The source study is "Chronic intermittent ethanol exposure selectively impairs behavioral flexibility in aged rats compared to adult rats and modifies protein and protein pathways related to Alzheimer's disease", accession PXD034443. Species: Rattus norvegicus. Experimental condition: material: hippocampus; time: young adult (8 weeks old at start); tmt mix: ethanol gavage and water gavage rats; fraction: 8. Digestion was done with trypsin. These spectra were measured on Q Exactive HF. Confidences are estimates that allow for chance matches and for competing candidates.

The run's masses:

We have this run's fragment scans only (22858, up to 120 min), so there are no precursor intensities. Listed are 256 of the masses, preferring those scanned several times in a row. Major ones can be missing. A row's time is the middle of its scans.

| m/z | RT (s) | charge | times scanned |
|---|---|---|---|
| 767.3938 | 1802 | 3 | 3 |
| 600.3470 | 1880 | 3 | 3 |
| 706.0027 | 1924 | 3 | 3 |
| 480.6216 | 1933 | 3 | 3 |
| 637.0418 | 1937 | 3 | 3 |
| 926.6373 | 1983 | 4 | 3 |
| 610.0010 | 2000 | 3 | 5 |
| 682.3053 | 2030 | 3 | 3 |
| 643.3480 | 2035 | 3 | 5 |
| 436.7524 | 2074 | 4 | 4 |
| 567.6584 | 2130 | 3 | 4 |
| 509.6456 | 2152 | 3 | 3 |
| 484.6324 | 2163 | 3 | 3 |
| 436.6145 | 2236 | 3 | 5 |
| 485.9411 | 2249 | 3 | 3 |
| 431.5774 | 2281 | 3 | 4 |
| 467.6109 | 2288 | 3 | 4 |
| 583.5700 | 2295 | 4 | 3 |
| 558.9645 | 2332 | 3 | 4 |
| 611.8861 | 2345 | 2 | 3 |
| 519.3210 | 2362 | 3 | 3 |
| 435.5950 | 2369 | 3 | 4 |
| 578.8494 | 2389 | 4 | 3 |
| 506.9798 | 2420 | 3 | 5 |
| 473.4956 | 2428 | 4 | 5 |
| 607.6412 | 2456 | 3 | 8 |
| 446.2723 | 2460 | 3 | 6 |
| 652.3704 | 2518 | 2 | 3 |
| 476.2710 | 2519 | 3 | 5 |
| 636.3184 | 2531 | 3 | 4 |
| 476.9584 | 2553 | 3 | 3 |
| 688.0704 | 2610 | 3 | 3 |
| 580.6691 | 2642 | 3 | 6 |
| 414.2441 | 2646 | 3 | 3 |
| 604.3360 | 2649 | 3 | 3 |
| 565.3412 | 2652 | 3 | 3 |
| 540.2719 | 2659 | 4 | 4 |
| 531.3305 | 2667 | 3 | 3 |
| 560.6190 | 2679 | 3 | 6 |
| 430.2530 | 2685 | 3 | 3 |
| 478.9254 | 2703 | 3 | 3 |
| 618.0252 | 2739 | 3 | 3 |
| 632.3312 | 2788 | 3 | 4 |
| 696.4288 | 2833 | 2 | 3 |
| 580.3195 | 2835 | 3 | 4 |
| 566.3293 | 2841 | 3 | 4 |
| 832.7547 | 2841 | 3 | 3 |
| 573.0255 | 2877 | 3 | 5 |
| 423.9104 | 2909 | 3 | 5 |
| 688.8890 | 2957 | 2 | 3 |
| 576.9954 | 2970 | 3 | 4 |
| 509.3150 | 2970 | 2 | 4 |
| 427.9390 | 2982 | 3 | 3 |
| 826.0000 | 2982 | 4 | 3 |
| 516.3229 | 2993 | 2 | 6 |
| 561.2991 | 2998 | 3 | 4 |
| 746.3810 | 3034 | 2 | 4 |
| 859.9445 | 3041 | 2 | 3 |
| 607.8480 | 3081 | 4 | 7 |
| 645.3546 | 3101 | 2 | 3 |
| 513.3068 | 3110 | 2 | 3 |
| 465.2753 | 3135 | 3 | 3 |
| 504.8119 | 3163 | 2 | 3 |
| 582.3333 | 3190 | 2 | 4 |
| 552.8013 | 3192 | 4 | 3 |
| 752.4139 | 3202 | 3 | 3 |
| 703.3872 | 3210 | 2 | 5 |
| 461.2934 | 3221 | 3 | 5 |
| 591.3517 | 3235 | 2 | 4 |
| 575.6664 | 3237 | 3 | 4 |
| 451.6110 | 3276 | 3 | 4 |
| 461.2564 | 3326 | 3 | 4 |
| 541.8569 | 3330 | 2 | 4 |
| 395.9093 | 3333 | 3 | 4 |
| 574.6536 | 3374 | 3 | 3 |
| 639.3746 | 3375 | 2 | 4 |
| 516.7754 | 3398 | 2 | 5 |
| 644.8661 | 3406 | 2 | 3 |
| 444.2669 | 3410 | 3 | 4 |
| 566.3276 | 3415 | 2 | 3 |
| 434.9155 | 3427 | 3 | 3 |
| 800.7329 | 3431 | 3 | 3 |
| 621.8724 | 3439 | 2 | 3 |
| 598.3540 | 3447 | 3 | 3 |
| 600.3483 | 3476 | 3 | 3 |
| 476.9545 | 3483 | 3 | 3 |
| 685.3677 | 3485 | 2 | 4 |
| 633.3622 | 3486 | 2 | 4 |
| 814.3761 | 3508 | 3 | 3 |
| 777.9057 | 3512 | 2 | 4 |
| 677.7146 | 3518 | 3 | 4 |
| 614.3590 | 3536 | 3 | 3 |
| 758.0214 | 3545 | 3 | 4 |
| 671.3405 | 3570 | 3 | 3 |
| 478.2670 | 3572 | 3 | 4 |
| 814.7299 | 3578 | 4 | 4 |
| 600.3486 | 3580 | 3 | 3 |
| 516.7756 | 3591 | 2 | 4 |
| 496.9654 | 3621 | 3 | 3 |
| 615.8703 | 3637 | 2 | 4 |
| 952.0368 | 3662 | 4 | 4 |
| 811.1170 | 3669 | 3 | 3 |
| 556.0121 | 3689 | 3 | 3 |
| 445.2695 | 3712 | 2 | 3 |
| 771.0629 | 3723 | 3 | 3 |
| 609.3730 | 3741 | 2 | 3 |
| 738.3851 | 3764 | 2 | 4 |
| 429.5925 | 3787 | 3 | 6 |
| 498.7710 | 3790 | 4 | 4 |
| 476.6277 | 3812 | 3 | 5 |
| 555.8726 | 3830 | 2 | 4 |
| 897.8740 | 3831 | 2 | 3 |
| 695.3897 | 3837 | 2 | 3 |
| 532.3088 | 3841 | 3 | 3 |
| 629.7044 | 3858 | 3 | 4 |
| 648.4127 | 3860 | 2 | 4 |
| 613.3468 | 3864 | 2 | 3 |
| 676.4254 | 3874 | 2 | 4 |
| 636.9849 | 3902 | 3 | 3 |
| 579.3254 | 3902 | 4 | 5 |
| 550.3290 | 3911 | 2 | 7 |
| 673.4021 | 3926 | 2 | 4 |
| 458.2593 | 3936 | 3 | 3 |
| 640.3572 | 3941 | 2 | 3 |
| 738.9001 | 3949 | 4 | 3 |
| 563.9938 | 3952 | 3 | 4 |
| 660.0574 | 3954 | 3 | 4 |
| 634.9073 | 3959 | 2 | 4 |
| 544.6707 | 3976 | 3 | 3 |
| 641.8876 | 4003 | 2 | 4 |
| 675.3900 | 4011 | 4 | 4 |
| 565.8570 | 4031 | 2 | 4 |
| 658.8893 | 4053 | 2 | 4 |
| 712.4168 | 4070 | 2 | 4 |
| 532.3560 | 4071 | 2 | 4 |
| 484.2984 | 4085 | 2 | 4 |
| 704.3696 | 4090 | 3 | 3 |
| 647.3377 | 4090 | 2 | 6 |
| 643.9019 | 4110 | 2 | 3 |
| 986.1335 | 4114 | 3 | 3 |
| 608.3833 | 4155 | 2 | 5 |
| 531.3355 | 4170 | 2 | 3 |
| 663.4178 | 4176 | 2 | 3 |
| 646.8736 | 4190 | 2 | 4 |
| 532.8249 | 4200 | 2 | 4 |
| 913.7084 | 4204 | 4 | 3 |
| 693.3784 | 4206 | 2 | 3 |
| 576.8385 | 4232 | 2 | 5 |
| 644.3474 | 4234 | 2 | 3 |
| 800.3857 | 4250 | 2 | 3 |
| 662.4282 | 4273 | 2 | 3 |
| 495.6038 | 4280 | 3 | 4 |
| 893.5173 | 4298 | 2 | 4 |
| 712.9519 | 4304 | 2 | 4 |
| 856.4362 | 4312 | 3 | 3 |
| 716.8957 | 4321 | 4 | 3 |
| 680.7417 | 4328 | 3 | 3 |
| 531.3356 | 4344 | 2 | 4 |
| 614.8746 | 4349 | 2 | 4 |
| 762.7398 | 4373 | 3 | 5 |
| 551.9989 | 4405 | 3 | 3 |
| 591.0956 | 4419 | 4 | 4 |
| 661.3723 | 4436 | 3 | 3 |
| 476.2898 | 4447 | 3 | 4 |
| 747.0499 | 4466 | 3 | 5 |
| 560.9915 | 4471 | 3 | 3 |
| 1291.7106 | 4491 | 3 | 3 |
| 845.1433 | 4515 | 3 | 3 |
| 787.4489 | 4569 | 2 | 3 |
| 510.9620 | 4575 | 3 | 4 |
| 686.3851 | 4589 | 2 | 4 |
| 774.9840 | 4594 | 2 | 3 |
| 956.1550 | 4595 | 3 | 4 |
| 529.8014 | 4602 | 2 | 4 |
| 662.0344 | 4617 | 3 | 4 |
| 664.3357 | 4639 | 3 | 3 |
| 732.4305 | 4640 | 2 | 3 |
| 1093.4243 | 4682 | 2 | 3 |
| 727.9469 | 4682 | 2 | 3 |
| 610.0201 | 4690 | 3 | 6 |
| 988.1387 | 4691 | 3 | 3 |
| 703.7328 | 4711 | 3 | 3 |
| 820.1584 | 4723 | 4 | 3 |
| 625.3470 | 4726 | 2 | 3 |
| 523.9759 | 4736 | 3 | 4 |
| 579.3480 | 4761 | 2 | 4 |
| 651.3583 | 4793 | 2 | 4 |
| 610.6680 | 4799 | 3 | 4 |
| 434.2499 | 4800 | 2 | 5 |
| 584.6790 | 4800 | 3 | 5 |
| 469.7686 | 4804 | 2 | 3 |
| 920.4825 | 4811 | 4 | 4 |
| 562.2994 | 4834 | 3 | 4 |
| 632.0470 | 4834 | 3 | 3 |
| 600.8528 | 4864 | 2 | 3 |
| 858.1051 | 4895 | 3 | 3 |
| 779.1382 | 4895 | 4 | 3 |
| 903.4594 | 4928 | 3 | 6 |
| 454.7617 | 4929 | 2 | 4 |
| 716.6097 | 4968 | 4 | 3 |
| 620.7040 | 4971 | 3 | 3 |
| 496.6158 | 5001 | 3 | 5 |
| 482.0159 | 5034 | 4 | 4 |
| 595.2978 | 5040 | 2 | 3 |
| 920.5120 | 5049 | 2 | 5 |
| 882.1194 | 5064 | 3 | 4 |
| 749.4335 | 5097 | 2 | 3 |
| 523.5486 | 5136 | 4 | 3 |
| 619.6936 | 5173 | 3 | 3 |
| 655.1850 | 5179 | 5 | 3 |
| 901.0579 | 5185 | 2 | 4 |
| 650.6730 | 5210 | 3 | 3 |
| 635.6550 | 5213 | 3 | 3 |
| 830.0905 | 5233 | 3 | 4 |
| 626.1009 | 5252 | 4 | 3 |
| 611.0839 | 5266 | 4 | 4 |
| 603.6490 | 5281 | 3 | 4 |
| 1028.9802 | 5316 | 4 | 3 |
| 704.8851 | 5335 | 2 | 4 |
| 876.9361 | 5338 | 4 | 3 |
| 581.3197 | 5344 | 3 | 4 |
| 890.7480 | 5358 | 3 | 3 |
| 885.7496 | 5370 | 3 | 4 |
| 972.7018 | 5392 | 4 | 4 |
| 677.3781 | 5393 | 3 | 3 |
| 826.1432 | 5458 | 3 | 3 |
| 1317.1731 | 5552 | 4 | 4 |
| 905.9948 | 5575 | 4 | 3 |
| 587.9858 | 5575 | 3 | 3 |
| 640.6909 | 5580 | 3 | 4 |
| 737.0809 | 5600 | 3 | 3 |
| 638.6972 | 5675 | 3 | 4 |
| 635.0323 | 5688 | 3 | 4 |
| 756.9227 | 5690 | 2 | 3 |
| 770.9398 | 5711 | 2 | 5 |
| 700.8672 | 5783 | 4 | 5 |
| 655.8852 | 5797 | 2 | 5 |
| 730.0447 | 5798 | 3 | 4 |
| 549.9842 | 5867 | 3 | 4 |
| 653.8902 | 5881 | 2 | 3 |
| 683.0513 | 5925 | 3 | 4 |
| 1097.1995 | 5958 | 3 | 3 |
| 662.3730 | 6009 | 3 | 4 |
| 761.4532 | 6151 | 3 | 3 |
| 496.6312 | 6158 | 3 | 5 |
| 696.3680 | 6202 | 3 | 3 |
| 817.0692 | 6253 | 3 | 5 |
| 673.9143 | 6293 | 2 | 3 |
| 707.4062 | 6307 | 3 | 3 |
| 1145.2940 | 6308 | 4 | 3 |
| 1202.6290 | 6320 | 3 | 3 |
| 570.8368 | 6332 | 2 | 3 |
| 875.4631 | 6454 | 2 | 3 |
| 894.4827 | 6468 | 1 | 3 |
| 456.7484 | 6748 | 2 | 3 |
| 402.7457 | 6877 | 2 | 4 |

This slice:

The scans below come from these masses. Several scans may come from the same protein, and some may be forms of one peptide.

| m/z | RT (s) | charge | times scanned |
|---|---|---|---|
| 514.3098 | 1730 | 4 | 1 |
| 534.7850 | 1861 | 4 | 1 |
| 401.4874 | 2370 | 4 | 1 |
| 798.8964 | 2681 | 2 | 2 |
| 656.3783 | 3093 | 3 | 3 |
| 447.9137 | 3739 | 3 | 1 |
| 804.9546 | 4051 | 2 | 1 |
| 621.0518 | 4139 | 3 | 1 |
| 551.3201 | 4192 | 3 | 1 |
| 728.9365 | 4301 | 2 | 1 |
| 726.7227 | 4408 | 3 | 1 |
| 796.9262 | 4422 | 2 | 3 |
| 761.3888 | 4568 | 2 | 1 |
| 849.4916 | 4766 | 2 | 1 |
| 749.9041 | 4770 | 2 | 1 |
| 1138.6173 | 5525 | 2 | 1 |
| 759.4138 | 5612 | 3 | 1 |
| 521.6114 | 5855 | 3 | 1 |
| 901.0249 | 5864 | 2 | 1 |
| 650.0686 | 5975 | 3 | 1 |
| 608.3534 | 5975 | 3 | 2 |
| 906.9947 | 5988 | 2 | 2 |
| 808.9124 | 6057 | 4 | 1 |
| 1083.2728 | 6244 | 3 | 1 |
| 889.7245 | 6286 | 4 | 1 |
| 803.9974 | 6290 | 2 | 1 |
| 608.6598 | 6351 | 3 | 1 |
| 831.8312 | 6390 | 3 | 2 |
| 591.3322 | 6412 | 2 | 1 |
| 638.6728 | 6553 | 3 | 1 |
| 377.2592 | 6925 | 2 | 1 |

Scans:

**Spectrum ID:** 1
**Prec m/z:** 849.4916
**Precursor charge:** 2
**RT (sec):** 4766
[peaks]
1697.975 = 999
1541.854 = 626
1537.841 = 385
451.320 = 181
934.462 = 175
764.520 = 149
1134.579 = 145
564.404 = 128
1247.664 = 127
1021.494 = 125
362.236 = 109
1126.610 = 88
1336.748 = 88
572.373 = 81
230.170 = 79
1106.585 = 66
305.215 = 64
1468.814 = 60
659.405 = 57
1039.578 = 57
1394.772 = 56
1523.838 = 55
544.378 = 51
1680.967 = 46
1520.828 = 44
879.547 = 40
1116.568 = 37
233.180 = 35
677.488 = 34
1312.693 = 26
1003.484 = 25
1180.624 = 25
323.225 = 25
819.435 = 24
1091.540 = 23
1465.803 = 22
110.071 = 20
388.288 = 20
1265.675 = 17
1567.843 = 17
Interpretation: (tmtpro)-GPLSC(cam)DSILK(tmtpro)
Confidence in the match: 0.99
Protein: Cyclin-G-associated kinase (Gak, P97874)
Fragment annotation: 305.215 cleaved tag; 362.236 b1; 451.320 y1; 544.378 a3; 564.404 y2; 572.373 b3; 659.405 b4; 677.488 y3; 764.520 y4; 819.435 b5; 879.547 y5; 934.462 b6; 1003.484 b7-18; 1021.494 b7; 1039.578 y6; 1106.585 a8; 1116.568 b8-18; 1126.610 y7; 1134.579 b8; 1247.664 b9; 1336.748 y9; 1697.975 parent

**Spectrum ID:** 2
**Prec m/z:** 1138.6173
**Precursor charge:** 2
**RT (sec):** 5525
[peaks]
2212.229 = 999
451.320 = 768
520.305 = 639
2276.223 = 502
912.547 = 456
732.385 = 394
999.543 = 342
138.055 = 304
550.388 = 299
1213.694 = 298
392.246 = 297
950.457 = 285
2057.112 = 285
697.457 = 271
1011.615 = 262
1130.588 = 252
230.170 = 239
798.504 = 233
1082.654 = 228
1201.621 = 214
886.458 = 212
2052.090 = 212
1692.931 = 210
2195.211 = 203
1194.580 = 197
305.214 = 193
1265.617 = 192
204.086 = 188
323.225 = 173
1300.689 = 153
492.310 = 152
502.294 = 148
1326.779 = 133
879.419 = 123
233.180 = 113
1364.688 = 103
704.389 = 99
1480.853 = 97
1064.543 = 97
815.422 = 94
Interpretation: (tmtpro)-SQPDM(ox)AIMAVNTFVK(tmtpro)
Confidence in the match: 0.99
Protein: AP-1 complex subunit beta-1 (Ap1b1, P52303)
Fragment annotation: 305.214 cleaved tag; 392.246 b1; 451.320 y1; 492.310 a2; 502.294 b2-18; 520.305 b2; 550.388 y2; 697.457 y3; 704.389 a4; 732.385 b4; 798.504 y4; 815.422 b5-64; 879.419 b5; 886.458 b6-64; 912.547 y5; 950.457 b6; 999.543 b7-64; 1011.615 y6; 1082.654 y7; 1130.588 b8-64; 1194.580 b8; 1201.621 b9-64; 1213.694 y8; 1265.617 b9; 1300.689 b10-64; 1326.779 y9; 1364.688 b10; 1480.853 y11-64; 1692.931 y13-64; 2276.223 parent

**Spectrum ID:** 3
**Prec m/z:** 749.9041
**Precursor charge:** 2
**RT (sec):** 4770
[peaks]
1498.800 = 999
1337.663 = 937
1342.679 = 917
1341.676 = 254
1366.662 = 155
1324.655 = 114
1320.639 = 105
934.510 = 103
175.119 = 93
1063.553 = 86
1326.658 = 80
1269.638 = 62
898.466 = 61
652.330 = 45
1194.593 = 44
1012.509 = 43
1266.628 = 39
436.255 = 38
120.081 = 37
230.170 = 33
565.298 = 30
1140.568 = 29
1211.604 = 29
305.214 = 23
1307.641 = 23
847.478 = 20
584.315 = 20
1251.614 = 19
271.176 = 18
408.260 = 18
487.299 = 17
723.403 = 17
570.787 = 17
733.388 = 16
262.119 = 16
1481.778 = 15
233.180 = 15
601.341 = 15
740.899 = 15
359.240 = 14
Interpretation: (tmtpro)-MESVFNQAIR
Confidence in the match: 0.99
Protein: Cytoplasmic FMR1-interacting protein (Cyfip2, D3ZX82)
Fragment annotation: 120.081 imm(F); 175.119 y1; 271.176 y2-17; 305.214 cleaved tag; 359.240 y3; 408.260 a1; 436.255 b1; 487.299 y4; 565.298 b2; 584.315 y5-17; 601.341 y5; 652.330 b3; 733.388 b4-18; 740.899 parent-18^2; 847.478 y7; 898.466 b5; 934.510 y8; 1012.509 b6; 1063.553 y9; 1140.568 b7; 1211.604 b8; 1498.800 parent

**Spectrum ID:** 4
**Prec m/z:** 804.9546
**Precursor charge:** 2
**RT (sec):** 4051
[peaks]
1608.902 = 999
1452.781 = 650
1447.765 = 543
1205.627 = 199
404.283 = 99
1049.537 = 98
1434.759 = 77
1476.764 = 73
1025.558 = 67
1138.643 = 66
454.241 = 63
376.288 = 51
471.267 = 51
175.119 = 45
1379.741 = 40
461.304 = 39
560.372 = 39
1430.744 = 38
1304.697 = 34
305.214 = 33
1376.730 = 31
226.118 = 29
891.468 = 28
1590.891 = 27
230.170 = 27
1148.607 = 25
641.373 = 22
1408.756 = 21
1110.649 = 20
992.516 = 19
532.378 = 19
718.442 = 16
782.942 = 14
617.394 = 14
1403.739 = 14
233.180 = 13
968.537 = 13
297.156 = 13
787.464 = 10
Interpretation: (tmtpro)-VGVGTSYGLPQAR
Confidence in the match: 0.99
Protein: Neurobeachin (Nbea, A0A8I6AP41)
Fragment annotation: 175.119 y1; 297.156 PQA internal; 305.214 cleaved tag; 376.288 a1; 404.283 b1; 454.241 y4-17; 461.304 b2; 471.267 y4; 532.378 a3; 560.372 b3; 617.394 b4; 641.373 y6; 718.442 b5; 787.464 b6-18; 891.468 y8; 968.537 b7; 992.516 y9; 1025.558 b8; 1049.537 y10; 1110.649 a9; 1138.643 b9; 1148.607 y11; 1205.627 y12; 1608.902 parent

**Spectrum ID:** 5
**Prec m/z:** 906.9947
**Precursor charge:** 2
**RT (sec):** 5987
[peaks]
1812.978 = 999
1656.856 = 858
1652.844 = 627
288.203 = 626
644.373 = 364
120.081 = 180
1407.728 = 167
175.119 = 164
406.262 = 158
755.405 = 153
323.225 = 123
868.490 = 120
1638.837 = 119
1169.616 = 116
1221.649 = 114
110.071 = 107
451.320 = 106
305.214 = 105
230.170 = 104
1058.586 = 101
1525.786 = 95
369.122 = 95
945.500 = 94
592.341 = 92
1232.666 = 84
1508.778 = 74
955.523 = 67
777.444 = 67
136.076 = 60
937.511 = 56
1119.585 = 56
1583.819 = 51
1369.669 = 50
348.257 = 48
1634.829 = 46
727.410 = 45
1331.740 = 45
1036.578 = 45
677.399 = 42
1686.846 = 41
Interpretation: (tmtpro)-TWYLSVDQLDLR
Confidence in the match: 0.99
Protein: Claudin-12 (Cldn12, D4A8Y0)
Fragment annotation: 136.076 imm(Y); 175.119 y1; 288.203 y2; 305.214 cleaved tag; 406.262 b1; 592.341 b2; 644.373 y5; 727.410 a3; 755.405 b3; 868.490 b4; 937.511 b5-18; 945.500 y8; 955.523 b5; 1036.578 b6-18; 1058.586 y9; 1169.616 b7; 1221.649 y10; 1407.728 y11; 1525.786 b10; 1812.978 parent

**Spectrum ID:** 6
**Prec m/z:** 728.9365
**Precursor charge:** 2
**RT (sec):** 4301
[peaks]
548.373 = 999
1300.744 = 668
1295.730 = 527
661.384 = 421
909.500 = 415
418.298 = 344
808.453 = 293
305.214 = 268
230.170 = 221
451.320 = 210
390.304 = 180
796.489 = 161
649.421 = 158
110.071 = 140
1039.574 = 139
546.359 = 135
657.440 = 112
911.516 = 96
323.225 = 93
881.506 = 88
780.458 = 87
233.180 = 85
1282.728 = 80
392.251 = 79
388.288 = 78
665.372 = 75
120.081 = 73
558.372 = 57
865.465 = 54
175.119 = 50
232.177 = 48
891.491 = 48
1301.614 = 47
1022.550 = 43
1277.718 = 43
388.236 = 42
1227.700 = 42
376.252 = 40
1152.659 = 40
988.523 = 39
Interpretation: (tmtpro)-IQDFTPK(tmtpro)
Confidence in the match: 0.99
Protein: FHF complex subunit HOOK interacting protein 2A (Fhip2a, D4A3I5)
Fragment annotation: 120.081 imm(F); 305.214 cleaved tag; 390.304 a1; 418.298 b1; 451.320 y1; 546.359 b2; 548.373 y2; 649.421 y3; 661.384 b3; 780.458 a4; 796.489 y4; 808.453 b4; 881.506 a5; 891.491 b5-18; 909.500 b5; 911.516 y5; 1022.550 y6-17; 1039.574 y6

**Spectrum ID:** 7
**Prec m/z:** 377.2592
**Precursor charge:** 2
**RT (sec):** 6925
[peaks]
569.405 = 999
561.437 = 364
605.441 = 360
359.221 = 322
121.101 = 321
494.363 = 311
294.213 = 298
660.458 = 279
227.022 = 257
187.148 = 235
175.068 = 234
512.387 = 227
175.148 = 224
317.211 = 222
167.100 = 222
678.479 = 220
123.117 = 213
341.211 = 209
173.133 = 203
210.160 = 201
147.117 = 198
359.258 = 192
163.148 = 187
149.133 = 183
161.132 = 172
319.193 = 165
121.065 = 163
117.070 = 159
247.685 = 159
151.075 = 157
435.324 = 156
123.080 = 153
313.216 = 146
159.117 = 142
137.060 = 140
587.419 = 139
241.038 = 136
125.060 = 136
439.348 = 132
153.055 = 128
Interpretation: none found

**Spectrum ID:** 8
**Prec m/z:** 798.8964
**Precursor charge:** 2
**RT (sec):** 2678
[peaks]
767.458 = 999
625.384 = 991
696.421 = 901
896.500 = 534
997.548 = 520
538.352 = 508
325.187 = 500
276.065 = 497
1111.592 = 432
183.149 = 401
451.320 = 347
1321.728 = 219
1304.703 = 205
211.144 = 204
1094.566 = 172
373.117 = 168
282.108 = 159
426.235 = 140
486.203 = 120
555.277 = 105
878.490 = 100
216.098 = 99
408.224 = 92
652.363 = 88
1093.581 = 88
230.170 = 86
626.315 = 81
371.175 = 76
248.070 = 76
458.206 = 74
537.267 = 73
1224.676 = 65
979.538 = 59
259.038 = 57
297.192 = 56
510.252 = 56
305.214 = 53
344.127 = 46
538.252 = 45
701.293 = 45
Interpretation: DC(cam)PLNTEAASSK(tmtpro)
Confidence in the match: 0.99
Protein: AP-1 complex subunit beta-1 (Ap1b1, P52303)
Fragment annotation: 183.149 PL-28 internal; 211.144 PL internal; 216.098 NT internal; 248.070 a2; 276.065 b2; 305.214 cleaved tag; 325.187 PLN internal; 371.175 C(cam)PL internal; 373.117 b3; 426.235 PLNT internal; 451.320 y1; 458.206 a4; 486.203 b4; 538.352 y2; 555.277 PLNTE internal; 625.384 y3; 626.315 PLNTEA internal; 652.363 y10-18^2; 696.421 y4; 701.293 b6; 767.458 y5; 878.490 y6-18; 896.500 y6; 979.538 y7-18; 997.548 y7; 1093.581 y8-18; 1094.566 y8-17; 1111.592 y8; 1224.676 y9; 1304.703 y10-17; 1321.728 y10

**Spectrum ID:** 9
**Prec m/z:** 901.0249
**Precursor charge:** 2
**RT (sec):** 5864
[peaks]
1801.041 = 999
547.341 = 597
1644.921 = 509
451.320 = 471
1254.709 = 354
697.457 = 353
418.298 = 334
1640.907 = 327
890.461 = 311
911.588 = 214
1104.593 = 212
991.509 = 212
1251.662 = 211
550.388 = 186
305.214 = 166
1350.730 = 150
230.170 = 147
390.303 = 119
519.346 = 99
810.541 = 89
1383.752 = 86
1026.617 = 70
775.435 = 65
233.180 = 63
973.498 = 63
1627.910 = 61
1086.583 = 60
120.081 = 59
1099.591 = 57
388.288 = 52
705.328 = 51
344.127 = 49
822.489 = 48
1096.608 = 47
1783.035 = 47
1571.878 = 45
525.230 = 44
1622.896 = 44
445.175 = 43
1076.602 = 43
Interpretation: (tmtpro)-LEPMDTIFVK(tmtpro)
Confidence in the match: 0.99
Protein: Rho GTPase activating protein 23 (Arhgap23, F1M2D4)
Fragment annotation: 120.081 imm(F); 305.214 cleaved tag; 344.127 PMD internal; 390.303 a1; 418.298 b1; 445.175 PMDT internal; 451.320 y1; 519.346 a2; 547.341 b2; 550.388 y2; 697.457 y3; 705.328 PMDTIF internal; 775.435 b4; 810.541 y4; 890.461 b5; 911.588 y5; 973.498 b6-18; 991.509 b6; 1026.617 y6; 1076.602 a7; 1086.583 b7-18; 1104.593 b7; 1251.662 b8; 1254.709 y8; 1350.730 b9; 1383.752 y9; 1801.041 parent

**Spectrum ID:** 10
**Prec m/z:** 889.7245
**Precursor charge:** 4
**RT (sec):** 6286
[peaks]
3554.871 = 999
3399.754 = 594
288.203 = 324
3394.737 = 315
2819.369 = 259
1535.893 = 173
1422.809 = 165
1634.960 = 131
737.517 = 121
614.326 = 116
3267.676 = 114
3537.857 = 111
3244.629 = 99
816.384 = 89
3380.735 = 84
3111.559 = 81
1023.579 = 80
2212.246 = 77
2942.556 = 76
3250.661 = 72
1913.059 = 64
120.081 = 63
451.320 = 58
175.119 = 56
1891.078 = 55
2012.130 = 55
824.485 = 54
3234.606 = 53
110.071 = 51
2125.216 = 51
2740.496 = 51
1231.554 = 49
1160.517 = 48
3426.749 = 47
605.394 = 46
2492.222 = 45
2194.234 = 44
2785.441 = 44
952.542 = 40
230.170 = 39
Interpretation: unknown

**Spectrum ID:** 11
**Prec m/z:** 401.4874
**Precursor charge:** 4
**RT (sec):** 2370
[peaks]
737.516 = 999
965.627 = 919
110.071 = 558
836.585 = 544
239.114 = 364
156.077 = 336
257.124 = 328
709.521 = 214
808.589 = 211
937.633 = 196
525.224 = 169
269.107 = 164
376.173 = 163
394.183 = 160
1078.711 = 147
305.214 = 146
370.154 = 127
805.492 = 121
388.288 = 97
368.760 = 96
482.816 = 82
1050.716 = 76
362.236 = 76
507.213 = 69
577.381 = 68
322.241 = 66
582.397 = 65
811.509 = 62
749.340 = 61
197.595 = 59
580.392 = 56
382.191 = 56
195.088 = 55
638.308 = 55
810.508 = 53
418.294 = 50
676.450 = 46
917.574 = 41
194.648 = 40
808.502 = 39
Interpretation: (tmtpro)-K(tmtpro)VEIMHTH
Confidence in the match: 0.99
Protein: Neurobeachin (Nbea, A0A8I6AP41)
Fragment annotation: 110.071 imm(H); 156.077 y1; 197.595 y3^2; 239.114 y2-18; 257.124 y2; 269.107 MH internal; 305.214 cleaved tag; 370.154 MHT internal; 376.173 y3-18; 382.191 IMH internal; 394.183 y3; 507.213 y4-18; 525.224 y4; 638.308 y5; 709.521 a1; 737.516 b1; 749.340 y6-18; 808.589 a2; 836.585 b2; 937.633 a3; 965.627 b3; 1050.716 a4; 1078.711 b4

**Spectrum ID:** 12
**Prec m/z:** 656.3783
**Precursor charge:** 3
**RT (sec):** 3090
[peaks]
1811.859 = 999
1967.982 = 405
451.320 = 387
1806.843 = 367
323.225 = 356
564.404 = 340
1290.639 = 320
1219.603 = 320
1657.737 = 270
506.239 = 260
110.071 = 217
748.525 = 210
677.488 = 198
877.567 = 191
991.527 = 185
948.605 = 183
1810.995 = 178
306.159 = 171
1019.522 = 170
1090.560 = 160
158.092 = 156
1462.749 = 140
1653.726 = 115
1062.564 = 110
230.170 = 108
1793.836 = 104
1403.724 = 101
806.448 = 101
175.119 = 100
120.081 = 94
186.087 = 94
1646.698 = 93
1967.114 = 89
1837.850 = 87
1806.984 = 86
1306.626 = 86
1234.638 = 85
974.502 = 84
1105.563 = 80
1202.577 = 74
Interpretation: (tmtpro)-NAFGSTHAEALLK(tmtpro)
Confidence in the match: 0.99
Protein: Neurobeachin (Nbea, A0A8I6AP41)
Fragment annotation: 110.071 imm(H); 120.081 imm(F); 451.320 y1; 564.404 y2; 677.488 y3; 748.525 y4; 877.567 y5; 948.605 y6; 991.527 a7; 1019.522 b7; 1062.564 a8; 1090.560 b8; 1202.577 b9-17; 1219.603 b9; 1290.639 b10; 1403.724 b11; 1967.114 parent

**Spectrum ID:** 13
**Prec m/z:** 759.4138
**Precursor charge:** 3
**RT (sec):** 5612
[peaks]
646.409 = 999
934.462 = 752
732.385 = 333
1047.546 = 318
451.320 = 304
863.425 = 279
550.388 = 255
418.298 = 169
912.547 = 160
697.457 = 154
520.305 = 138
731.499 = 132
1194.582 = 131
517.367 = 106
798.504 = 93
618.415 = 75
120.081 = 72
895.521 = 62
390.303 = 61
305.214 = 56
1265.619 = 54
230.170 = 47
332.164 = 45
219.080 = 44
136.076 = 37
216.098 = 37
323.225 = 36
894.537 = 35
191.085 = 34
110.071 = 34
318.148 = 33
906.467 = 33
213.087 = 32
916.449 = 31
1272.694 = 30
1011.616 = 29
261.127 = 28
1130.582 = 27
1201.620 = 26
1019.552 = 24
The same neutral mass as scan 2, at another charge. A modification may sit on another residue here, which would move the fragments between the two sites. Recurring here: that scan's b8, b9, y1, y2, y3, y4, y5 and y6.
Interpretation: (tmtpro)-SQPDMAIM(ox)AVNTFVK(tmtpro)
Confidence in the match: 0.99
Protein: AP-1 complex subunit beta-1 (Ap1b1, P52303)
Fragment annotation: 120.081 imm(F); 191.085 M(ox)A-28 internal; 213.087 PD internal; 216.098 NT internal; 219.080 M(ox)A internal; 261.127 IM(ox) internal; 305.214 cleaved tag; 318.148 M(ox)AV internal; 332.164 AIM(ox) internal; 451.320 y1; 520.305 b2; 550.388 y2; 697.457 y3; 732.385 b4; 798.504 y4; 863.425 b5; 894.537 y5-18; 895.521 y5-17; 906.467 a6; 912.547 y5; 916.449 b6-18; 934.462 b6; 1011.616 y6; 1019.552 a7; 1047.546 b7; 1130.582 b8-64; 1194.582 b8; 1201.620 b9-64; 1265.619 b9

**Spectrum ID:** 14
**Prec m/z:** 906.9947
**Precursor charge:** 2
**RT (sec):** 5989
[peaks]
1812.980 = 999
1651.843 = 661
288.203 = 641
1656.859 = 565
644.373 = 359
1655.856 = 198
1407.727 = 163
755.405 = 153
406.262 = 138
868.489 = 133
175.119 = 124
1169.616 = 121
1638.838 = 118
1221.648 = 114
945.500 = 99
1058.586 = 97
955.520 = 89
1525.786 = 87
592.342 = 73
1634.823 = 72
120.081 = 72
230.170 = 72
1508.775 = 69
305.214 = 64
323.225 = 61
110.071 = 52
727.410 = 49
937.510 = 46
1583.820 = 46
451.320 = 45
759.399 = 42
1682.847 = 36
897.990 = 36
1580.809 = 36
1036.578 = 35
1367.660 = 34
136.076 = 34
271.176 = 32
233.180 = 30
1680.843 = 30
The same precursor as scan 5 and at about the same time. Recurring here: that scan's b10, y1, y2, y5, y8, y9, y10 and y11.
Interpretation: (tmtpro)-TWYLSVDQLDLR
Confidence in the match: 0.99
Protein: Claudin-12 (Cldn12, D4A8Y0)
Fragment annotation: 136.076 imm(Y); 175.119 y1; 271.176 y2-17; 288.203 y2; 305.214 cleaved tag; 406.262 b1; 592.342 b2; 644.373 y5; 727.410 a3; 755.405 b3; 759.399 y6; 868.489 b4; 897.990 parent-18^2; 937.510 b5-18; 945.500 y8; 955.520 b5; 1036.578 b6-18; 1058.586 y9; 1169.616 b7; 1221.648 y10; 1407.727 y11; 1525.786 b10; 1812.980 parent

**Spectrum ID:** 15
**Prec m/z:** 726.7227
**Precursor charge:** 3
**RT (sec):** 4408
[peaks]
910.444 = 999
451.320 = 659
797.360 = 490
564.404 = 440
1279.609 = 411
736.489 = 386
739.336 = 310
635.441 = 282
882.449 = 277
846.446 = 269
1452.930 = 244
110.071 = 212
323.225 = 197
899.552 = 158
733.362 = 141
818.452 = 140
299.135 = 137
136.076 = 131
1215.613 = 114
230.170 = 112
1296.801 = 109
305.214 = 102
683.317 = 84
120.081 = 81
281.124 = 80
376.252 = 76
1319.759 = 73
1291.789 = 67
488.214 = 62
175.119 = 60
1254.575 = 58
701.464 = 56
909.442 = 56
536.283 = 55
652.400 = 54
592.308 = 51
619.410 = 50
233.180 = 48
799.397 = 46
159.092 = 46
Interpretation: (tmtpro)-AC(cam)M(ox)GGLPSNAYTAIK(tmtpro)
Confidence in the match: 0.99
Protein: Cathepsin F (Ctsf, Q499S6)
Fragment annotation: 136.076 imm(Y); 281.124 PSN-18 internal; 299.135 PSN internal; 305.214 cleaved tag; 376.252 b1; 451.320 y1; 536.283 b2; 564.404 y2; 635.441 y3; 683.317 b3; 733.362 b5-64; 736.489 y4; 797.360 b5; 846.446 b6-64; 882.449 a6; 899.552 y5; 910.444 b6; 1215.613 b10-64; 1279.609 b10

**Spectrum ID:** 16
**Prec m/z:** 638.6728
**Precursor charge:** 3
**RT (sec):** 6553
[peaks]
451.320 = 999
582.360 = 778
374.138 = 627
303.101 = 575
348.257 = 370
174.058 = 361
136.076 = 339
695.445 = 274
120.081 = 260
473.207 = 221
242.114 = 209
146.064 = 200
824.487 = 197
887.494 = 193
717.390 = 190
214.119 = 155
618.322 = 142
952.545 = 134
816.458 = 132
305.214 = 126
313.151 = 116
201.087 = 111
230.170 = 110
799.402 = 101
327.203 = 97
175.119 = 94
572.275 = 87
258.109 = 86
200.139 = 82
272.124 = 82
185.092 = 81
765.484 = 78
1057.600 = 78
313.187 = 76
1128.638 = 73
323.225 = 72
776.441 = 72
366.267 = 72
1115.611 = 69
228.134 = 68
Interpretation: (ac)-MEAVVNLYQELMK(tmtpro)
Confidence in the match: 0.99
Protein: Elongation of very long chain fatty acids protein 1 (Elovl1, A0A1B0GWP1)
Fragment annotation: 136.076 imm(Y); 146.064 a1; 174.058 b1; 200.139 NL-28 internal; 201.087 EA internal; 214.119 VN internal; 228.134 NL internal; 258.109 QE internal; 303.101 b2; 305.214 cleaved tag; 313.187 VVN internal; 327.203 VNL internal; 374.138 b3; 451.320 y1; 473.207 b4; 572.275 b5; 582.360 y2; 695.445 y3; 799.402 b7; 824.487 y4; 952.545 y5; 1115.611 y6

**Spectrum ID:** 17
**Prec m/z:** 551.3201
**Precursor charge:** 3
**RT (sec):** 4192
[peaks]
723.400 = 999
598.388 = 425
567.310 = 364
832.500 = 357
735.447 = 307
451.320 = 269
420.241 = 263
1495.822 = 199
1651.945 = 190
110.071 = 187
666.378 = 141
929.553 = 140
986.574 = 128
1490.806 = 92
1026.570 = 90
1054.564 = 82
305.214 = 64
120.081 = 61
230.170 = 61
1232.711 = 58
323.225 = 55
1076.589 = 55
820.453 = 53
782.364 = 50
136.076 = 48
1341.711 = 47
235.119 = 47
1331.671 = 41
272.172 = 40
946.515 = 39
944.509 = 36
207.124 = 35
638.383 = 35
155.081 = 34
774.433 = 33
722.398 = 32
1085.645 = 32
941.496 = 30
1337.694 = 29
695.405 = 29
Interpretation: (tmtpro)-N(deam)FVGPPHFK(tmtpro)
Confidence in the match: 0.99
Protein: Cytoplasmic FMR1-interacting protein (Cyfip2, D3ZX82)
Fragment annotation: 110.071 imm(H); 120.081 imm(F); 155.081 GP internal; 207.124 PH-28 internal; 235.119 PH internal; 305.214 cleaved tag; 420.241 b1; 451.320 y1; 567.310 b2; 598.388 y2; 638.383 a3; 666.378 b3; 695.405 a4; 723.400 b4; 735.447 y3; 820.453 b5; 832.500 y4; 929.553 y5; 986.574 y6; 1026.570 a7; 1054.564 b7; 1085.645 y7; 1232.711 y8; 1651.945 parent

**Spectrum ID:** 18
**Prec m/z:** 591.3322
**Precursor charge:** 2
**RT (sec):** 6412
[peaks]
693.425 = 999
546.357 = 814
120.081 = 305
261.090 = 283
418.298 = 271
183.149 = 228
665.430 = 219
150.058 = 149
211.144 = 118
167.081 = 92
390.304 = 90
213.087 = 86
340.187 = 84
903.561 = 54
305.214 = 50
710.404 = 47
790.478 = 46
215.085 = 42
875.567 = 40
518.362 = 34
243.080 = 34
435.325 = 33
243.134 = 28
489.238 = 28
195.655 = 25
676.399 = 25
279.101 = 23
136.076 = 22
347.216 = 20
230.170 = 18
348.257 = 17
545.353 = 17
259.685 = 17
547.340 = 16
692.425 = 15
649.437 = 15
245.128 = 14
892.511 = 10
Interpretation: (tmtpro)-IQFPIEM
Confidence in the match: 0.99
Protein: Cytoplasmic FMR1-interacting protein (Cyfip2, D3ZX82)
Fragment annotation: 120.081 imm(F); 150.058 y1; 183.149 PI-28 internal; 211.144 PI internal; 243.134 IE internal; 245.128 FP internal; 261.090 y2-18; 279.101 y2; 305.214 cleaved tag; 340.187 PIE internal; 390.304 a1; 418.298 b1; 489.238 y4; 518.362 a2; 546.357 b2; 665.430 a3; 676.399 b3-17; 693.425 b3; 790.478 b4; 875.567 a5; 903.561 b5

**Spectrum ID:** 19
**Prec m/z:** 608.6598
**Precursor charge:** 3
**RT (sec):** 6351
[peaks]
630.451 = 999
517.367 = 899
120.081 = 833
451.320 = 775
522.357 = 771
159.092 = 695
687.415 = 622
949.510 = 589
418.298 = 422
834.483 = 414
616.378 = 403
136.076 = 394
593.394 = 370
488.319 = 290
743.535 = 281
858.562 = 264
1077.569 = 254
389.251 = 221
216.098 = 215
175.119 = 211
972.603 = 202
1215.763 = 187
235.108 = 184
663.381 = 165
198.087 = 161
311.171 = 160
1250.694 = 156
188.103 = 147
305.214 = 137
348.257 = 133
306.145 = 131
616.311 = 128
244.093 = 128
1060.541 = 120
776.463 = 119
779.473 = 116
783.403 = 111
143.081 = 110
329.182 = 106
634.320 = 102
Interpretation: NTIYAALQDFAQVTLR
Confidence in the match: 0.99
Protein: Cytoplasmic FMR1-interacting protein (Cyfip2, D3ZX82)
Fragment annotation: 120.081 imm(F); 136.076 imm(Y); 143.081 AA internal; 175.119 y1; 188.103 a2; 198.087 b2-18; 216.098 b2; 235.108 YA internal; 244.093 QD internal; 306.145 YAA internal; 311.171 b3-18; 329.182 b3; 389.251 y3; 488.319 y4; 616.311 b6-18; 616.378 y5; 634.320 b6; 687.415 y6; 834.483 y7; 949.510 y8; 1060.541 y9-17; 1077.569 y9

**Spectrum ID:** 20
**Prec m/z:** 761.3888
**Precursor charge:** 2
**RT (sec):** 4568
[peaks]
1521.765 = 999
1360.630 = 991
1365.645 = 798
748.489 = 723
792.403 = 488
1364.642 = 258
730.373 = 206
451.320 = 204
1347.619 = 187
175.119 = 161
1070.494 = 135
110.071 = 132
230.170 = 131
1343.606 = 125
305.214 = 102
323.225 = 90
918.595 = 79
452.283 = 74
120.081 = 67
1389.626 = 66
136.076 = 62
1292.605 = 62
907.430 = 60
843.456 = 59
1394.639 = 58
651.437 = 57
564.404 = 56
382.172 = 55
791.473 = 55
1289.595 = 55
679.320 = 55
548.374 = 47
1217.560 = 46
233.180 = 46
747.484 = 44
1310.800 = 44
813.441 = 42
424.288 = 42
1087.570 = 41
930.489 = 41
Interpretation: (tmtpro)-FYDISSGC(cam)IR
Confidence in the match: 0.99
Protein: ATP-binding cassette sub-family B member 6 (Abcb6, O70595)
Fragment annotation: 120.081 imm(F); 136.076 imm(Y); 175.119 y1; 305.214 cleaved tag; 424.288 a1; 452.283 b1; 679.320 y6; 730.373 b3; 792.403 y7; 843.456 b4; 907.430 y8; 930.489 b5; 1070.494 y9; 1521.765 parent

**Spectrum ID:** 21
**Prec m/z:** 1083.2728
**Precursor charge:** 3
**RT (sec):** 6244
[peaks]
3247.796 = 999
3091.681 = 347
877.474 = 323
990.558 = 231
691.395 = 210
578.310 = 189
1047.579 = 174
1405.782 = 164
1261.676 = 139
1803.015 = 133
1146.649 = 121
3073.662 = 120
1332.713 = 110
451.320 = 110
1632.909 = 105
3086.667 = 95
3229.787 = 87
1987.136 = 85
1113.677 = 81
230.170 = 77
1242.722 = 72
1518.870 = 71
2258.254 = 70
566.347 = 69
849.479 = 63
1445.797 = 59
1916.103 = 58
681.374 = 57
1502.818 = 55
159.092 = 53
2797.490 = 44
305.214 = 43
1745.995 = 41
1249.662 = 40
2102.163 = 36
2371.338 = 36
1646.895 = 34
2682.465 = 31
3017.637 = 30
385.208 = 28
Interpretation: (tmtpro)-GTDLWLGVDALGLNIYEK(tmtpro)DDK(tmtpro)
Confidence in the match: 0.99
Protein: Ezrin (Ezr, P31977)
Fragment annotation: 159.092 imm(W); 305.214 cleaved tag; 385.208 LGVD internal; 451.320 y1; 566.347 y2; 578.310 b3; 681.374 y3; 691.395 b4; 849.479 a5; 877.474 b5; 990.558 b6; 1047.579 b7; 1113.677 y4; 1146.649 b8; 1242.722 y5; 1261.676 b9; 1332.713 b10; 1405.782 y6; 1445.797 b11; 1502.818 b12; 1518.870 y7; 1632.909 y8; 1745.995 y9; 1803.015 y10; 1916.103 y11; 1987.136 y12; 2102.163 y13; 2258.254 y15; 2371.338 y16; 2682.465 b19; 2797.490 b20; 3247.796 parent

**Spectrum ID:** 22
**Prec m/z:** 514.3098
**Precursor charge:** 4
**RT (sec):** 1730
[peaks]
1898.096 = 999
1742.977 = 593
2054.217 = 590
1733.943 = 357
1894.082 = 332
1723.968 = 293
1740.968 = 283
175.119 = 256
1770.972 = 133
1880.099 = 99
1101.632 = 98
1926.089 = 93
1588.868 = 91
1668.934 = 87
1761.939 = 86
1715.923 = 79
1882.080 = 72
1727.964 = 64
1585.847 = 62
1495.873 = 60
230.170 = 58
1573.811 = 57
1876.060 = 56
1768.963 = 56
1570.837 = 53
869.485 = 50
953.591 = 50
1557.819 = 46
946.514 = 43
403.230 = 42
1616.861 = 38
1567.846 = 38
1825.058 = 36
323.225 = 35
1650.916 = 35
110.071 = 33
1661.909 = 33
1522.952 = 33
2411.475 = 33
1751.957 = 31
Interpretation: (tmtpro)-TK(tmtpro)DK(tmtpro)HEIDR
Confidence in the match: 0.90
Protein: Beta-adrenergic receptor kinase 1 (Grk2, P26817) (or a close relative)
Fragment annotation: 110.071 imm(H); 175.119 y1; 403.230 y3; 953.591 b3; 1101.632 y6; 1522.952 b5; 1880.099 b8; 2054.217 parent

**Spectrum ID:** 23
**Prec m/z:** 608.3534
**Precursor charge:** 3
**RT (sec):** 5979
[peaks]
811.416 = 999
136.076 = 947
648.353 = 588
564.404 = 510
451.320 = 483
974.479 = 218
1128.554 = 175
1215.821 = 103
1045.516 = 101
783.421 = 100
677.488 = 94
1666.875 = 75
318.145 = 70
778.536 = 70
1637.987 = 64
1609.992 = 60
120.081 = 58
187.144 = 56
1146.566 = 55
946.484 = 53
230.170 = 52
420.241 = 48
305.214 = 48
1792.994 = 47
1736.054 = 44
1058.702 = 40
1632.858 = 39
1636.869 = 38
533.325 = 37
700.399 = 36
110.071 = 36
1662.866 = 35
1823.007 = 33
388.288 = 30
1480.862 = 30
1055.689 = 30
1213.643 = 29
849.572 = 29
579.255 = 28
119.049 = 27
Interpretation: (tmtpro)-DLDYYATLLK(tmtpro)
Confidence in the match: 0.99
Protein: AP-1 complex subunit beta-1 (Ap1b1, P52303)
Fragment annotation: 136.076 imm(Y); 305.214 cleaved tag; 420.241 b1; 451.320 y1; 533.325 b2; 564.404 y2; 648.353 b3; 677.488 y3; 778.536 y4; 783.421 a4; 811.416 b4; 849.572 y5; 946.484 a5; 974.479 b5; 1045.516 b6; 1128.554 b7-18; 1146.566 b7

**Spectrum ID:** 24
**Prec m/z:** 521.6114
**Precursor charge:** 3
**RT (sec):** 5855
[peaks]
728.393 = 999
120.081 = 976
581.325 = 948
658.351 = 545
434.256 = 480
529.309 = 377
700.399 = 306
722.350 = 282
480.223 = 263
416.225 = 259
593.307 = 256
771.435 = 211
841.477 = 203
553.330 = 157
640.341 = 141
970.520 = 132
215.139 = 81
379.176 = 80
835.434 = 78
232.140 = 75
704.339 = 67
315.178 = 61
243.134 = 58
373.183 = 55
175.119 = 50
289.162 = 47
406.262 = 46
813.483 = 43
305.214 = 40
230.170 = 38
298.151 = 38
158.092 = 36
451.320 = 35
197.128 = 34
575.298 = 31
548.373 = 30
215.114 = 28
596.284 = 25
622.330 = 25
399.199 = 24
Interpretation: (tmtpro)-EFFLELTM(ox)GR
Confidence in the match: 0.99
Protein: Cytoplasmic FMR1-interacting protein (Cyfip2, D3ZX82)
Fragment annotation: 120.081 imm(F); 158.092 y1-17; 175.119 y1; 197.128 LT-18 internal; 215.114 y2-17; 215.139 LT internal; 232.140 y2; 243.134 LE internal; 305.214 cleaved tag; 315.178 y3-64; 379.176 y3; 406.262 a1; 416.225 y4-64; 434.256 b1; 480.223 y4; 529.309 y5-64; 553.330 a2; 575.298 y5-18; 581.325 b2; 593.307 y5; 658.351 y6-64; 700.399 a3; 704.339 y6-18; 722.350 y6; 728.393 b3; 771.435 y7-64; 813.483 a4; 835.434 y7; 841.477 b4; 970.520 b5

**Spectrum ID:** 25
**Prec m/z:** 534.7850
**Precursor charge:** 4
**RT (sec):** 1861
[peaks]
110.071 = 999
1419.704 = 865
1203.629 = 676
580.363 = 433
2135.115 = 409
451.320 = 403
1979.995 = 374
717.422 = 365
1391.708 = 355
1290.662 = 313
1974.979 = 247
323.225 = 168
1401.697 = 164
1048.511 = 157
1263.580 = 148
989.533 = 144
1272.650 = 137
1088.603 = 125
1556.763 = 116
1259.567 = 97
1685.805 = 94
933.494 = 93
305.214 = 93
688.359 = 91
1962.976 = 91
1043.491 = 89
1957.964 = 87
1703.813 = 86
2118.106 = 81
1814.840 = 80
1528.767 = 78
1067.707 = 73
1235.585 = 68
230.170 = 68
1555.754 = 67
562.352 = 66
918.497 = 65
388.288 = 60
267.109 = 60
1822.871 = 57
Interpretation: (tmtpro)-DREVNAVDSEHEK(tmtpro)
Confidence in the match: 0.99
Protein: Insulin-degrading enzyme (Ide, P35559)
Fragment annotation: 110.071 imm(H); 267.109 EH internal; 305.214 cleaved tag; 451.320 y1; 562.352 y2-18; 580.363 y2; 688.359 b3-17; 717.422 y3; 918.497 b5; 933.494 y5; 989.533 b6; 1088.603 b7; 1203.629 b8; 1272.650 b9-18; 1290.662 b9; 1391.708 a10; 1401.697 b10-18; 1419.704 b10; 1528.767 a11; 1556.763 b11; 1685.805 b12

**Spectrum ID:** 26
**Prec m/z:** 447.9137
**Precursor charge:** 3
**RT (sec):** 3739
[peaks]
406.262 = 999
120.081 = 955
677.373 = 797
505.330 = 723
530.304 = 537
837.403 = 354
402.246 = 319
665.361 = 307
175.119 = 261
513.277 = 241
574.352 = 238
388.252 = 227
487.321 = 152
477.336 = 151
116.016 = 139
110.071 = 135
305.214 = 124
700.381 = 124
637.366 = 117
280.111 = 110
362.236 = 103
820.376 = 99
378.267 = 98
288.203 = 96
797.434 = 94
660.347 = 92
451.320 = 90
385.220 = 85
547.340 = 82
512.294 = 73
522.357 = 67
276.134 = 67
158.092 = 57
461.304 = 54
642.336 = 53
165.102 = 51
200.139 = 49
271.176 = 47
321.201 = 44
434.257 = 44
Interpretation: (tmtpro)-TVC(cam)FQNLR
Confidence in the match: 0.99
Protein: a variant or close relative of Cytoplasmic FMR1-interacting protein (Cyfip2, D3ZX82)
Fragment annotation: 120.081 imm(F); 158.092 y1-17; 175.119 y1; 271.176 y2-17; 276.134 FQ internal; 288.203 y2; 305.214 cleaved tag; 378.267 a1; 385.220 y3-17; 402.246 y3; 406.262 b1; 477.336 a2; 487.321 b2-18; 505.330 b2; 512.294 y4-18; 513.277 y4-17; 530.304 y4; 637.366 a3; 660.347 y5-17; 665.361 b3; 677.373 y5; 820.376 y6-17; 837.403 y6

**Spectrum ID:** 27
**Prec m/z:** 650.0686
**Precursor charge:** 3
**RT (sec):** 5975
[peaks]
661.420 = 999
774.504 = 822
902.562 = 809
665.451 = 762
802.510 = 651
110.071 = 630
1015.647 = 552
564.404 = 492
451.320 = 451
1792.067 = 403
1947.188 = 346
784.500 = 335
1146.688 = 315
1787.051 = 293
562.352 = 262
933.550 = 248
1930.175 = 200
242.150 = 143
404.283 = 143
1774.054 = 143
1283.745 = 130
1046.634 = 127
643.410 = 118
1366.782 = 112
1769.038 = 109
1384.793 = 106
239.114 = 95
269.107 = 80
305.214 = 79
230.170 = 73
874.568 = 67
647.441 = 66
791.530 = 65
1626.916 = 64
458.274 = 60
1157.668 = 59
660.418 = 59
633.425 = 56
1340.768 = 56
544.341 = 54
Interpretation: (tmtpro)-VGTVLQLMHTLK(tmtpro)
Confidence in the match: 0.99
Protein: Neurobeachin (Nbea, A0A8I6AP41)
Fragment annotation: 110.071 imm(H); 239.114 HT internal; 242.150 LQ internal; 269.107 MH internal; 305.214 cleaved tag; 404.283 b1; 451.320 y1; 458.274 y5-18^2; 544.341 b3-18; 562.352 b3; 564.404 y2; 633.425 a4; 643.410 b4-18; 647.441 y3-18; 661.420 b4; 665.451 y3; 774.504 b5; 784.500 y4-18; 802.510 y4; 874.568 a6; 902.562 b6; 933.550 y5; 1015.647 b7; 1046.634 y6; 1146.688 b8; 1157.668 y7-17; 1283.745 b9; 1366.782 b10-18; 1384.793 b10

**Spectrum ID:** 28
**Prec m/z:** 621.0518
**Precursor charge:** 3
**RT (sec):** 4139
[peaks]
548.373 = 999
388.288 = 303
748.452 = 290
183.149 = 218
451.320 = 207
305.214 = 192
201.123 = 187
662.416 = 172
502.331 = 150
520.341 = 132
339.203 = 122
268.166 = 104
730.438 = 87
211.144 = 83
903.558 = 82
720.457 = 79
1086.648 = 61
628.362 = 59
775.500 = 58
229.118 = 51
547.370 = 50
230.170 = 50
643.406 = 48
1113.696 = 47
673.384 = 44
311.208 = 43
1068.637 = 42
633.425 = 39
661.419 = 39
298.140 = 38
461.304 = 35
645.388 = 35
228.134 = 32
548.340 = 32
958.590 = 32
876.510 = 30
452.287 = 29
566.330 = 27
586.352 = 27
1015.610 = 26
Interpretation: DLSK(tmtpro)PIGALNPK(tmtpro)
Confidence in the match: 0.99
Protein: Neurobeachin (Nbea, A0A8I6AP41)
Fragment annotation: 183.149 PI-28 internal; 201.123 a2; 211.144 PI internal; 228.134 LN internal; 229.118 b2; 268.166 PIG internal; 298.140 b3-18; 305.214 cleaved tag; 339.203 PIGA internal; 451.320 y1; 452.287 y6^2; 502.331 SK(tmtpro)-18 internal; 520.341 SK(tmtpro) internal; 548.373 y2; 566.330 PIGALN internal; 633.425 LSK(tmtpro) internal; 645.388 y3-17; 662.416 y3; 720.457 a4; 730.438 b4-18; 748.452 b4; 775.500 y4; 903.558 y6; 958.590 b6; 1015.610 b7; 1068.637 b8-18; 1086.648 b8; 1113.696 y8

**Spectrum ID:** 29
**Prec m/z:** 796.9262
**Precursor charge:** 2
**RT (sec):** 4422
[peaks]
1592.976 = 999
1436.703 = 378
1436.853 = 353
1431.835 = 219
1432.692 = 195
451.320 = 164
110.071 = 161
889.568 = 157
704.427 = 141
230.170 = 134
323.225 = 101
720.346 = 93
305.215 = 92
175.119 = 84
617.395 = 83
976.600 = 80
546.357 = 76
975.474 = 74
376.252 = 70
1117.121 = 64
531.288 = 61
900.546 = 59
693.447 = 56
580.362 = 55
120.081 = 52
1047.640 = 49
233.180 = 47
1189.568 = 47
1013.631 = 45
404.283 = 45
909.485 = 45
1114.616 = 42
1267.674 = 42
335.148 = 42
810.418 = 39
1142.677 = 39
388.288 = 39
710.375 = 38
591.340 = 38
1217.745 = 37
Interpretation: (tmtpro)-VVDSIEDEVQR
Confidence in the match: 0.90
Protein: Phenylalanine--tRNA ligase alpha subunit (Farsa, Q505J8)
Fragment annotation: 175.119 y1; 305.215 cleaved tag; 404.283 b1; 531.288 y4; 975.474 y8; 1189.568 y10

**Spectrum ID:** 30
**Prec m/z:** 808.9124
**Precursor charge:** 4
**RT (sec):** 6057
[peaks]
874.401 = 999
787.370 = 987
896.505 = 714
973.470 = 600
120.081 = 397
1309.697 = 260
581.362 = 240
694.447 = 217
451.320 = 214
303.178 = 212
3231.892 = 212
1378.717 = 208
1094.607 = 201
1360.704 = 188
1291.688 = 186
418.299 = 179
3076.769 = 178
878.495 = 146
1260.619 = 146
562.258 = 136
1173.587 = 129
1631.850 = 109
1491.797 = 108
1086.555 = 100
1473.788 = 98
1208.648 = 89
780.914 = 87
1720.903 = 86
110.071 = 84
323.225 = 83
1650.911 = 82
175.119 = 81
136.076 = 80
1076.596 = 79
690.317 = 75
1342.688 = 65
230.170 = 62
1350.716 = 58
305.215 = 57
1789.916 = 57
Interpretation: (tmtpro)-IYIDSPTNTSISAASFSSLVSPQGSDGAR
Confidence in the match: 0.99
Protein: Sphingomyelin phosphodiesterase 3 (Smpd3, O35049)
Fragment annotation: 120.081 imm(F); 136.076 imm(Y); 175.119 y1; 303.178 y3; 305.215 cleaved tag; 418.299 b1; 562.258 y6; 581.362 b2; 690.317 y7; 694.447 b3; 787.370 y8; 874.401 y9; 878.495 b5-18; 896.505 b5; 973.470 y10; 1076.596 b7-18; 1086.555 y11; 1094.607 b7; 1173.587 y12; 1208.648 b8; 1260.619 y13; 1291.688 b9-18; 1309.697 b9; 1378.717 b10-18; 1491.797 b11-18; 1720.903 b14-18

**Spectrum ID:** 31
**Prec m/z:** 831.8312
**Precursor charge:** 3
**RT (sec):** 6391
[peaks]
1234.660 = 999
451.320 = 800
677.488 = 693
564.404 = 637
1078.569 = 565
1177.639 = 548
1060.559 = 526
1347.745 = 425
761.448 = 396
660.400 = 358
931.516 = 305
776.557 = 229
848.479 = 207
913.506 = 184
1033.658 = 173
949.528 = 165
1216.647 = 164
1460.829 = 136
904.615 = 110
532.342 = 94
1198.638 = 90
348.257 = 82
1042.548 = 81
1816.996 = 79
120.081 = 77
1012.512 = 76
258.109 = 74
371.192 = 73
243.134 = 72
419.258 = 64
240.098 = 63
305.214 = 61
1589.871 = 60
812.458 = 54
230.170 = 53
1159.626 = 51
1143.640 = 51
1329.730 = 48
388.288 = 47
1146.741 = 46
Interpretation: (tmtpro)-NLQTSTEVGLIEQVLLK(tmtpro)
Confidence in the match: 0.99
Protein: Neurobeachin (Nbea, A0A8I6AP41)
Fragment annotation: 240.098 EQ-18 internal; 243.134 IE internal; 258.109 EQ internal; 305.214 cleaved tag; 371.192 IEQ internal; 419.258 b1; 451.320 y1; 532.342 b2; 564.404 y2; 660.400 b3; 677.488 y3; 761.448 b4; 776.557 y4; 848.479 b5; 904.615 y5; 931.516 b6-18; 949.528 b6; 1033.658 y6; 1060.559 b7-18; 1078.569 b7; 1146.741 y7; 1159.626 b8-18; 1177.639 b8; 1216.647 b9-18; 1234.660 b9; 1329.730 b10-18; 1347.745 b10; 1460.829 b11; 1589.871 b12; 1816.996 b14

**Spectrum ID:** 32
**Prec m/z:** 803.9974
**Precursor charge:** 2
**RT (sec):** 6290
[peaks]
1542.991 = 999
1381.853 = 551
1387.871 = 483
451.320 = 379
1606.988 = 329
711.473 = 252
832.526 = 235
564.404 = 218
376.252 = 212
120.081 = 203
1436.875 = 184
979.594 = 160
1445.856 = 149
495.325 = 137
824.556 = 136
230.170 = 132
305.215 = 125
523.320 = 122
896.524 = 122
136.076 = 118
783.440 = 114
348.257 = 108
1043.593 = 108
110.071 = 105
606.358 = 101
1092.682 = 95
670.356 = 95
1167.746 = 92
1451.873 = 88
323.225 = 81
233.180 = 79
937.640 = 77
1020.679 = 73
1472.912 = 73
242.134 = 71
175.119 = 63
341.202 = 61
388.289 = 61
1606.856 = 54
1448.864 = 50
Interpretation: (tmtpro)-AFM(ox)LLFLK(tmtpro)
Confidence in the match: 0.99
Protein: Neurobeachin (Nbea, A0A8I6AP41)
Fragment annotation: 120.081 imm(F); 305.215 cleaved tag; 348.257 a1; 376.252 b1; 451.320 y1; 495.325 a2; 523.320 b2; 564.404 y2; 606.358 b3-64; 670.356 b3; 711.473 y3; 783.440 b4; 824.556 y4; 832.526 b5-64; 896.524 b5; 937.640 y5; 979.594 b6-64; 1020.679 y6-64; 1043.593 b6; 1092.682 b7-64; 1167.746 y7-64; 1606.988 parent

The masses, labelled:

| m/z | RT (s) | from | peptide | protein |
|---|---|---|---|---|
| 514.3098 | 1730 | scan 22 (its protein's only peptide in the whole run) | (tmtpro)-TK(tmtpro)DK(tmtpro)HEIDR | Grk2 (or a close relative) (rests on one peptide) |
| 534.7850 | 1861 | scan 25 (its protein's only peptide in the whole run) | (tmtpro)-DREVNAVDSEHEK(tmtpro) | Ide (rests on one peptide) |
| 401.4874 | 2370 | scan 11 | (tmtpro)-K(tmtpro)VEIMHTH | Nbea |
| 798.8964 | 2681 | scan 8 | DC(cam)PLNTEAASSK(tmtpro) | Ap1b1 |
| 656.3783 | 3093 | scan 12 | (tmtpro)-NAFGSTHAEALLK(tmtpro) | Nbea |
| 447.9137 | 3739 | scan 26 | (tmtpro)-TVC(cam)FQNLR | a variant or close relative of Cyfip2 |
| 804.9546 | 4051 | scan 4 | (tmtpro)-VGVGTSYGLPQAR | Nbea |
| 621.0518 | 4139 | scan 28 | DLSK(tmtpro)PIGALNPK(tmtpro) | Nbea |
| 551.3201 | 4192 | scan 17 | (tmtpro)-N(deam)FVGPPHFK(tmtpro) | Cyfip2 |
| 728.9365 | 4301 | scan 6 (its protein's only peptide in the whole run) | (tmtpro)-IQDFTPK(tmtpro) | Fhip2a (rests on one peptide) |
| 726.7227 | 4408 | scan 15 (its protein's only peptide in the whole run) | (tmtpro)-AC(cam)M(ox)GGLPSNAYTAIK(tmtpro) | Ctsf (rests on one peptide) |
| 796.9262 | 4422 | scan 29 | (tmtpro)-VVDSIEDEVQR | Farsa |
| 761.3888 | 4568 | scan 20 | (tmtpro)-FYDISSGC(cam)IR | Abcb6 |
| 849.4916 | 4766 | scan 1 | (tmtpro)-GPLSC(cam)DSILK(tmtpro) | Gak |
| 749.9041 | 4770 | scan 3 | (tmtpro)-MESVFNQAIR | Cyfip2 |
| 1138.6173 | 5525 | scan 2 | (tmtpro)-SQPDM(ox)AIMAVNTFVK(tmtpro) | Ap1b1 |
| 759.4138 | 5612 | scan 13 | (tmtpro)-SQPDMAIM(ox)AVNTFVK(tmtpro) | Ap1b1 |
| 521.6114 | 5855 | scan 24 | (tmtpro)-EFFLELTM(ox)GR | Cyfip2 |
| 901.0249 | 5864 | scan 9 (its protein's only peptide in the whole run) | (tmtpro)-LEPMDTIFVK(tmtpro) | Arhgap23 (rests on one peptide) |
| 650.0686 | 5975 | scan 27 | (tmtpro)-VGTVLQLMHTLK(tmtpro) | Nbea |
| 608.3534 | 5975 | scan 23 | (tmtpro)-DLDYYATLLK(tmtpro) | Ap1b1 |
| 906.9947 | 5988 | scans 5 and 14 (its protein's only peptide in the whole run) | (tmtpro)-TWYLSVDQLDLR | Cldn12 (rests on one peptide) |
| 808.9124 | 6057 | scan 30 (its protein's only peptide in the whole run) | (tmtpro)-IYIDSPTNTSISAASFSSLVSPQGSDGAR | Smpd3 (rests on one peptide) |
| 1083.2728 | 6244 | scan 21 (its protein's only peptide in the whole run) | (tmtpro)-GTDLWLGVDALGLNIYEK(tmtpro)DDK(tmtpro) | Ezr (rests on one peptide) |
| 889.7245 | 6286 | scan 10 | unknown | - |
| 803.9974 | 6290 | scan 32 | (tmtpro)-AFM(ox)LLFLK(tmtpro) | Nbea |
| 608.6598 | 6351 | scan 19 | NTIYAALQDFAQVTLR | Cyfip2 |
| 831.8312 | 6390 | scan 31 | (tmtpro)-NLQTSTEVGLIEQVLLK(tmtpro) | Nbea |
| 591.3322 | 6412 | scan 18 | (tmtpro)-IQFPIEM | Cyfip2 |
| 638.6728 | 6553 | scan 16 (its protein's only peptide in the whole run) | (ac)-MEAVVNLYQELMK(tmtpro) | Elovl1 (rests on one peptide) |
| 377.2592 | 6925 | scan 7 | unknown | - |

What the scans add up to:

- Scans 2, 8, 13 and 23: 3 peptides of AP-1 complex subunit beta-1 (Ap1b1, P52303). These scans cover residues 79-93, 273-282 and 868-879 of its 949 residues.
- Scans 3, 17, 18, 19, 24 and 26: 6 peptides of Cytoplasmic FMR1-interacting protein (Cyfip2, D3ZX82) or of its close relatives.
- Scans 4, 11, 12, 27, 28, 31 and 32: 7 peptides of Neurobeachin (Nbea, A0A8I6AP41). These scans cover residues 142-158, 629-640, 674-681, 773-780, 2073-2085, 2246-2258 and 2331-2342 of its 2956 residues.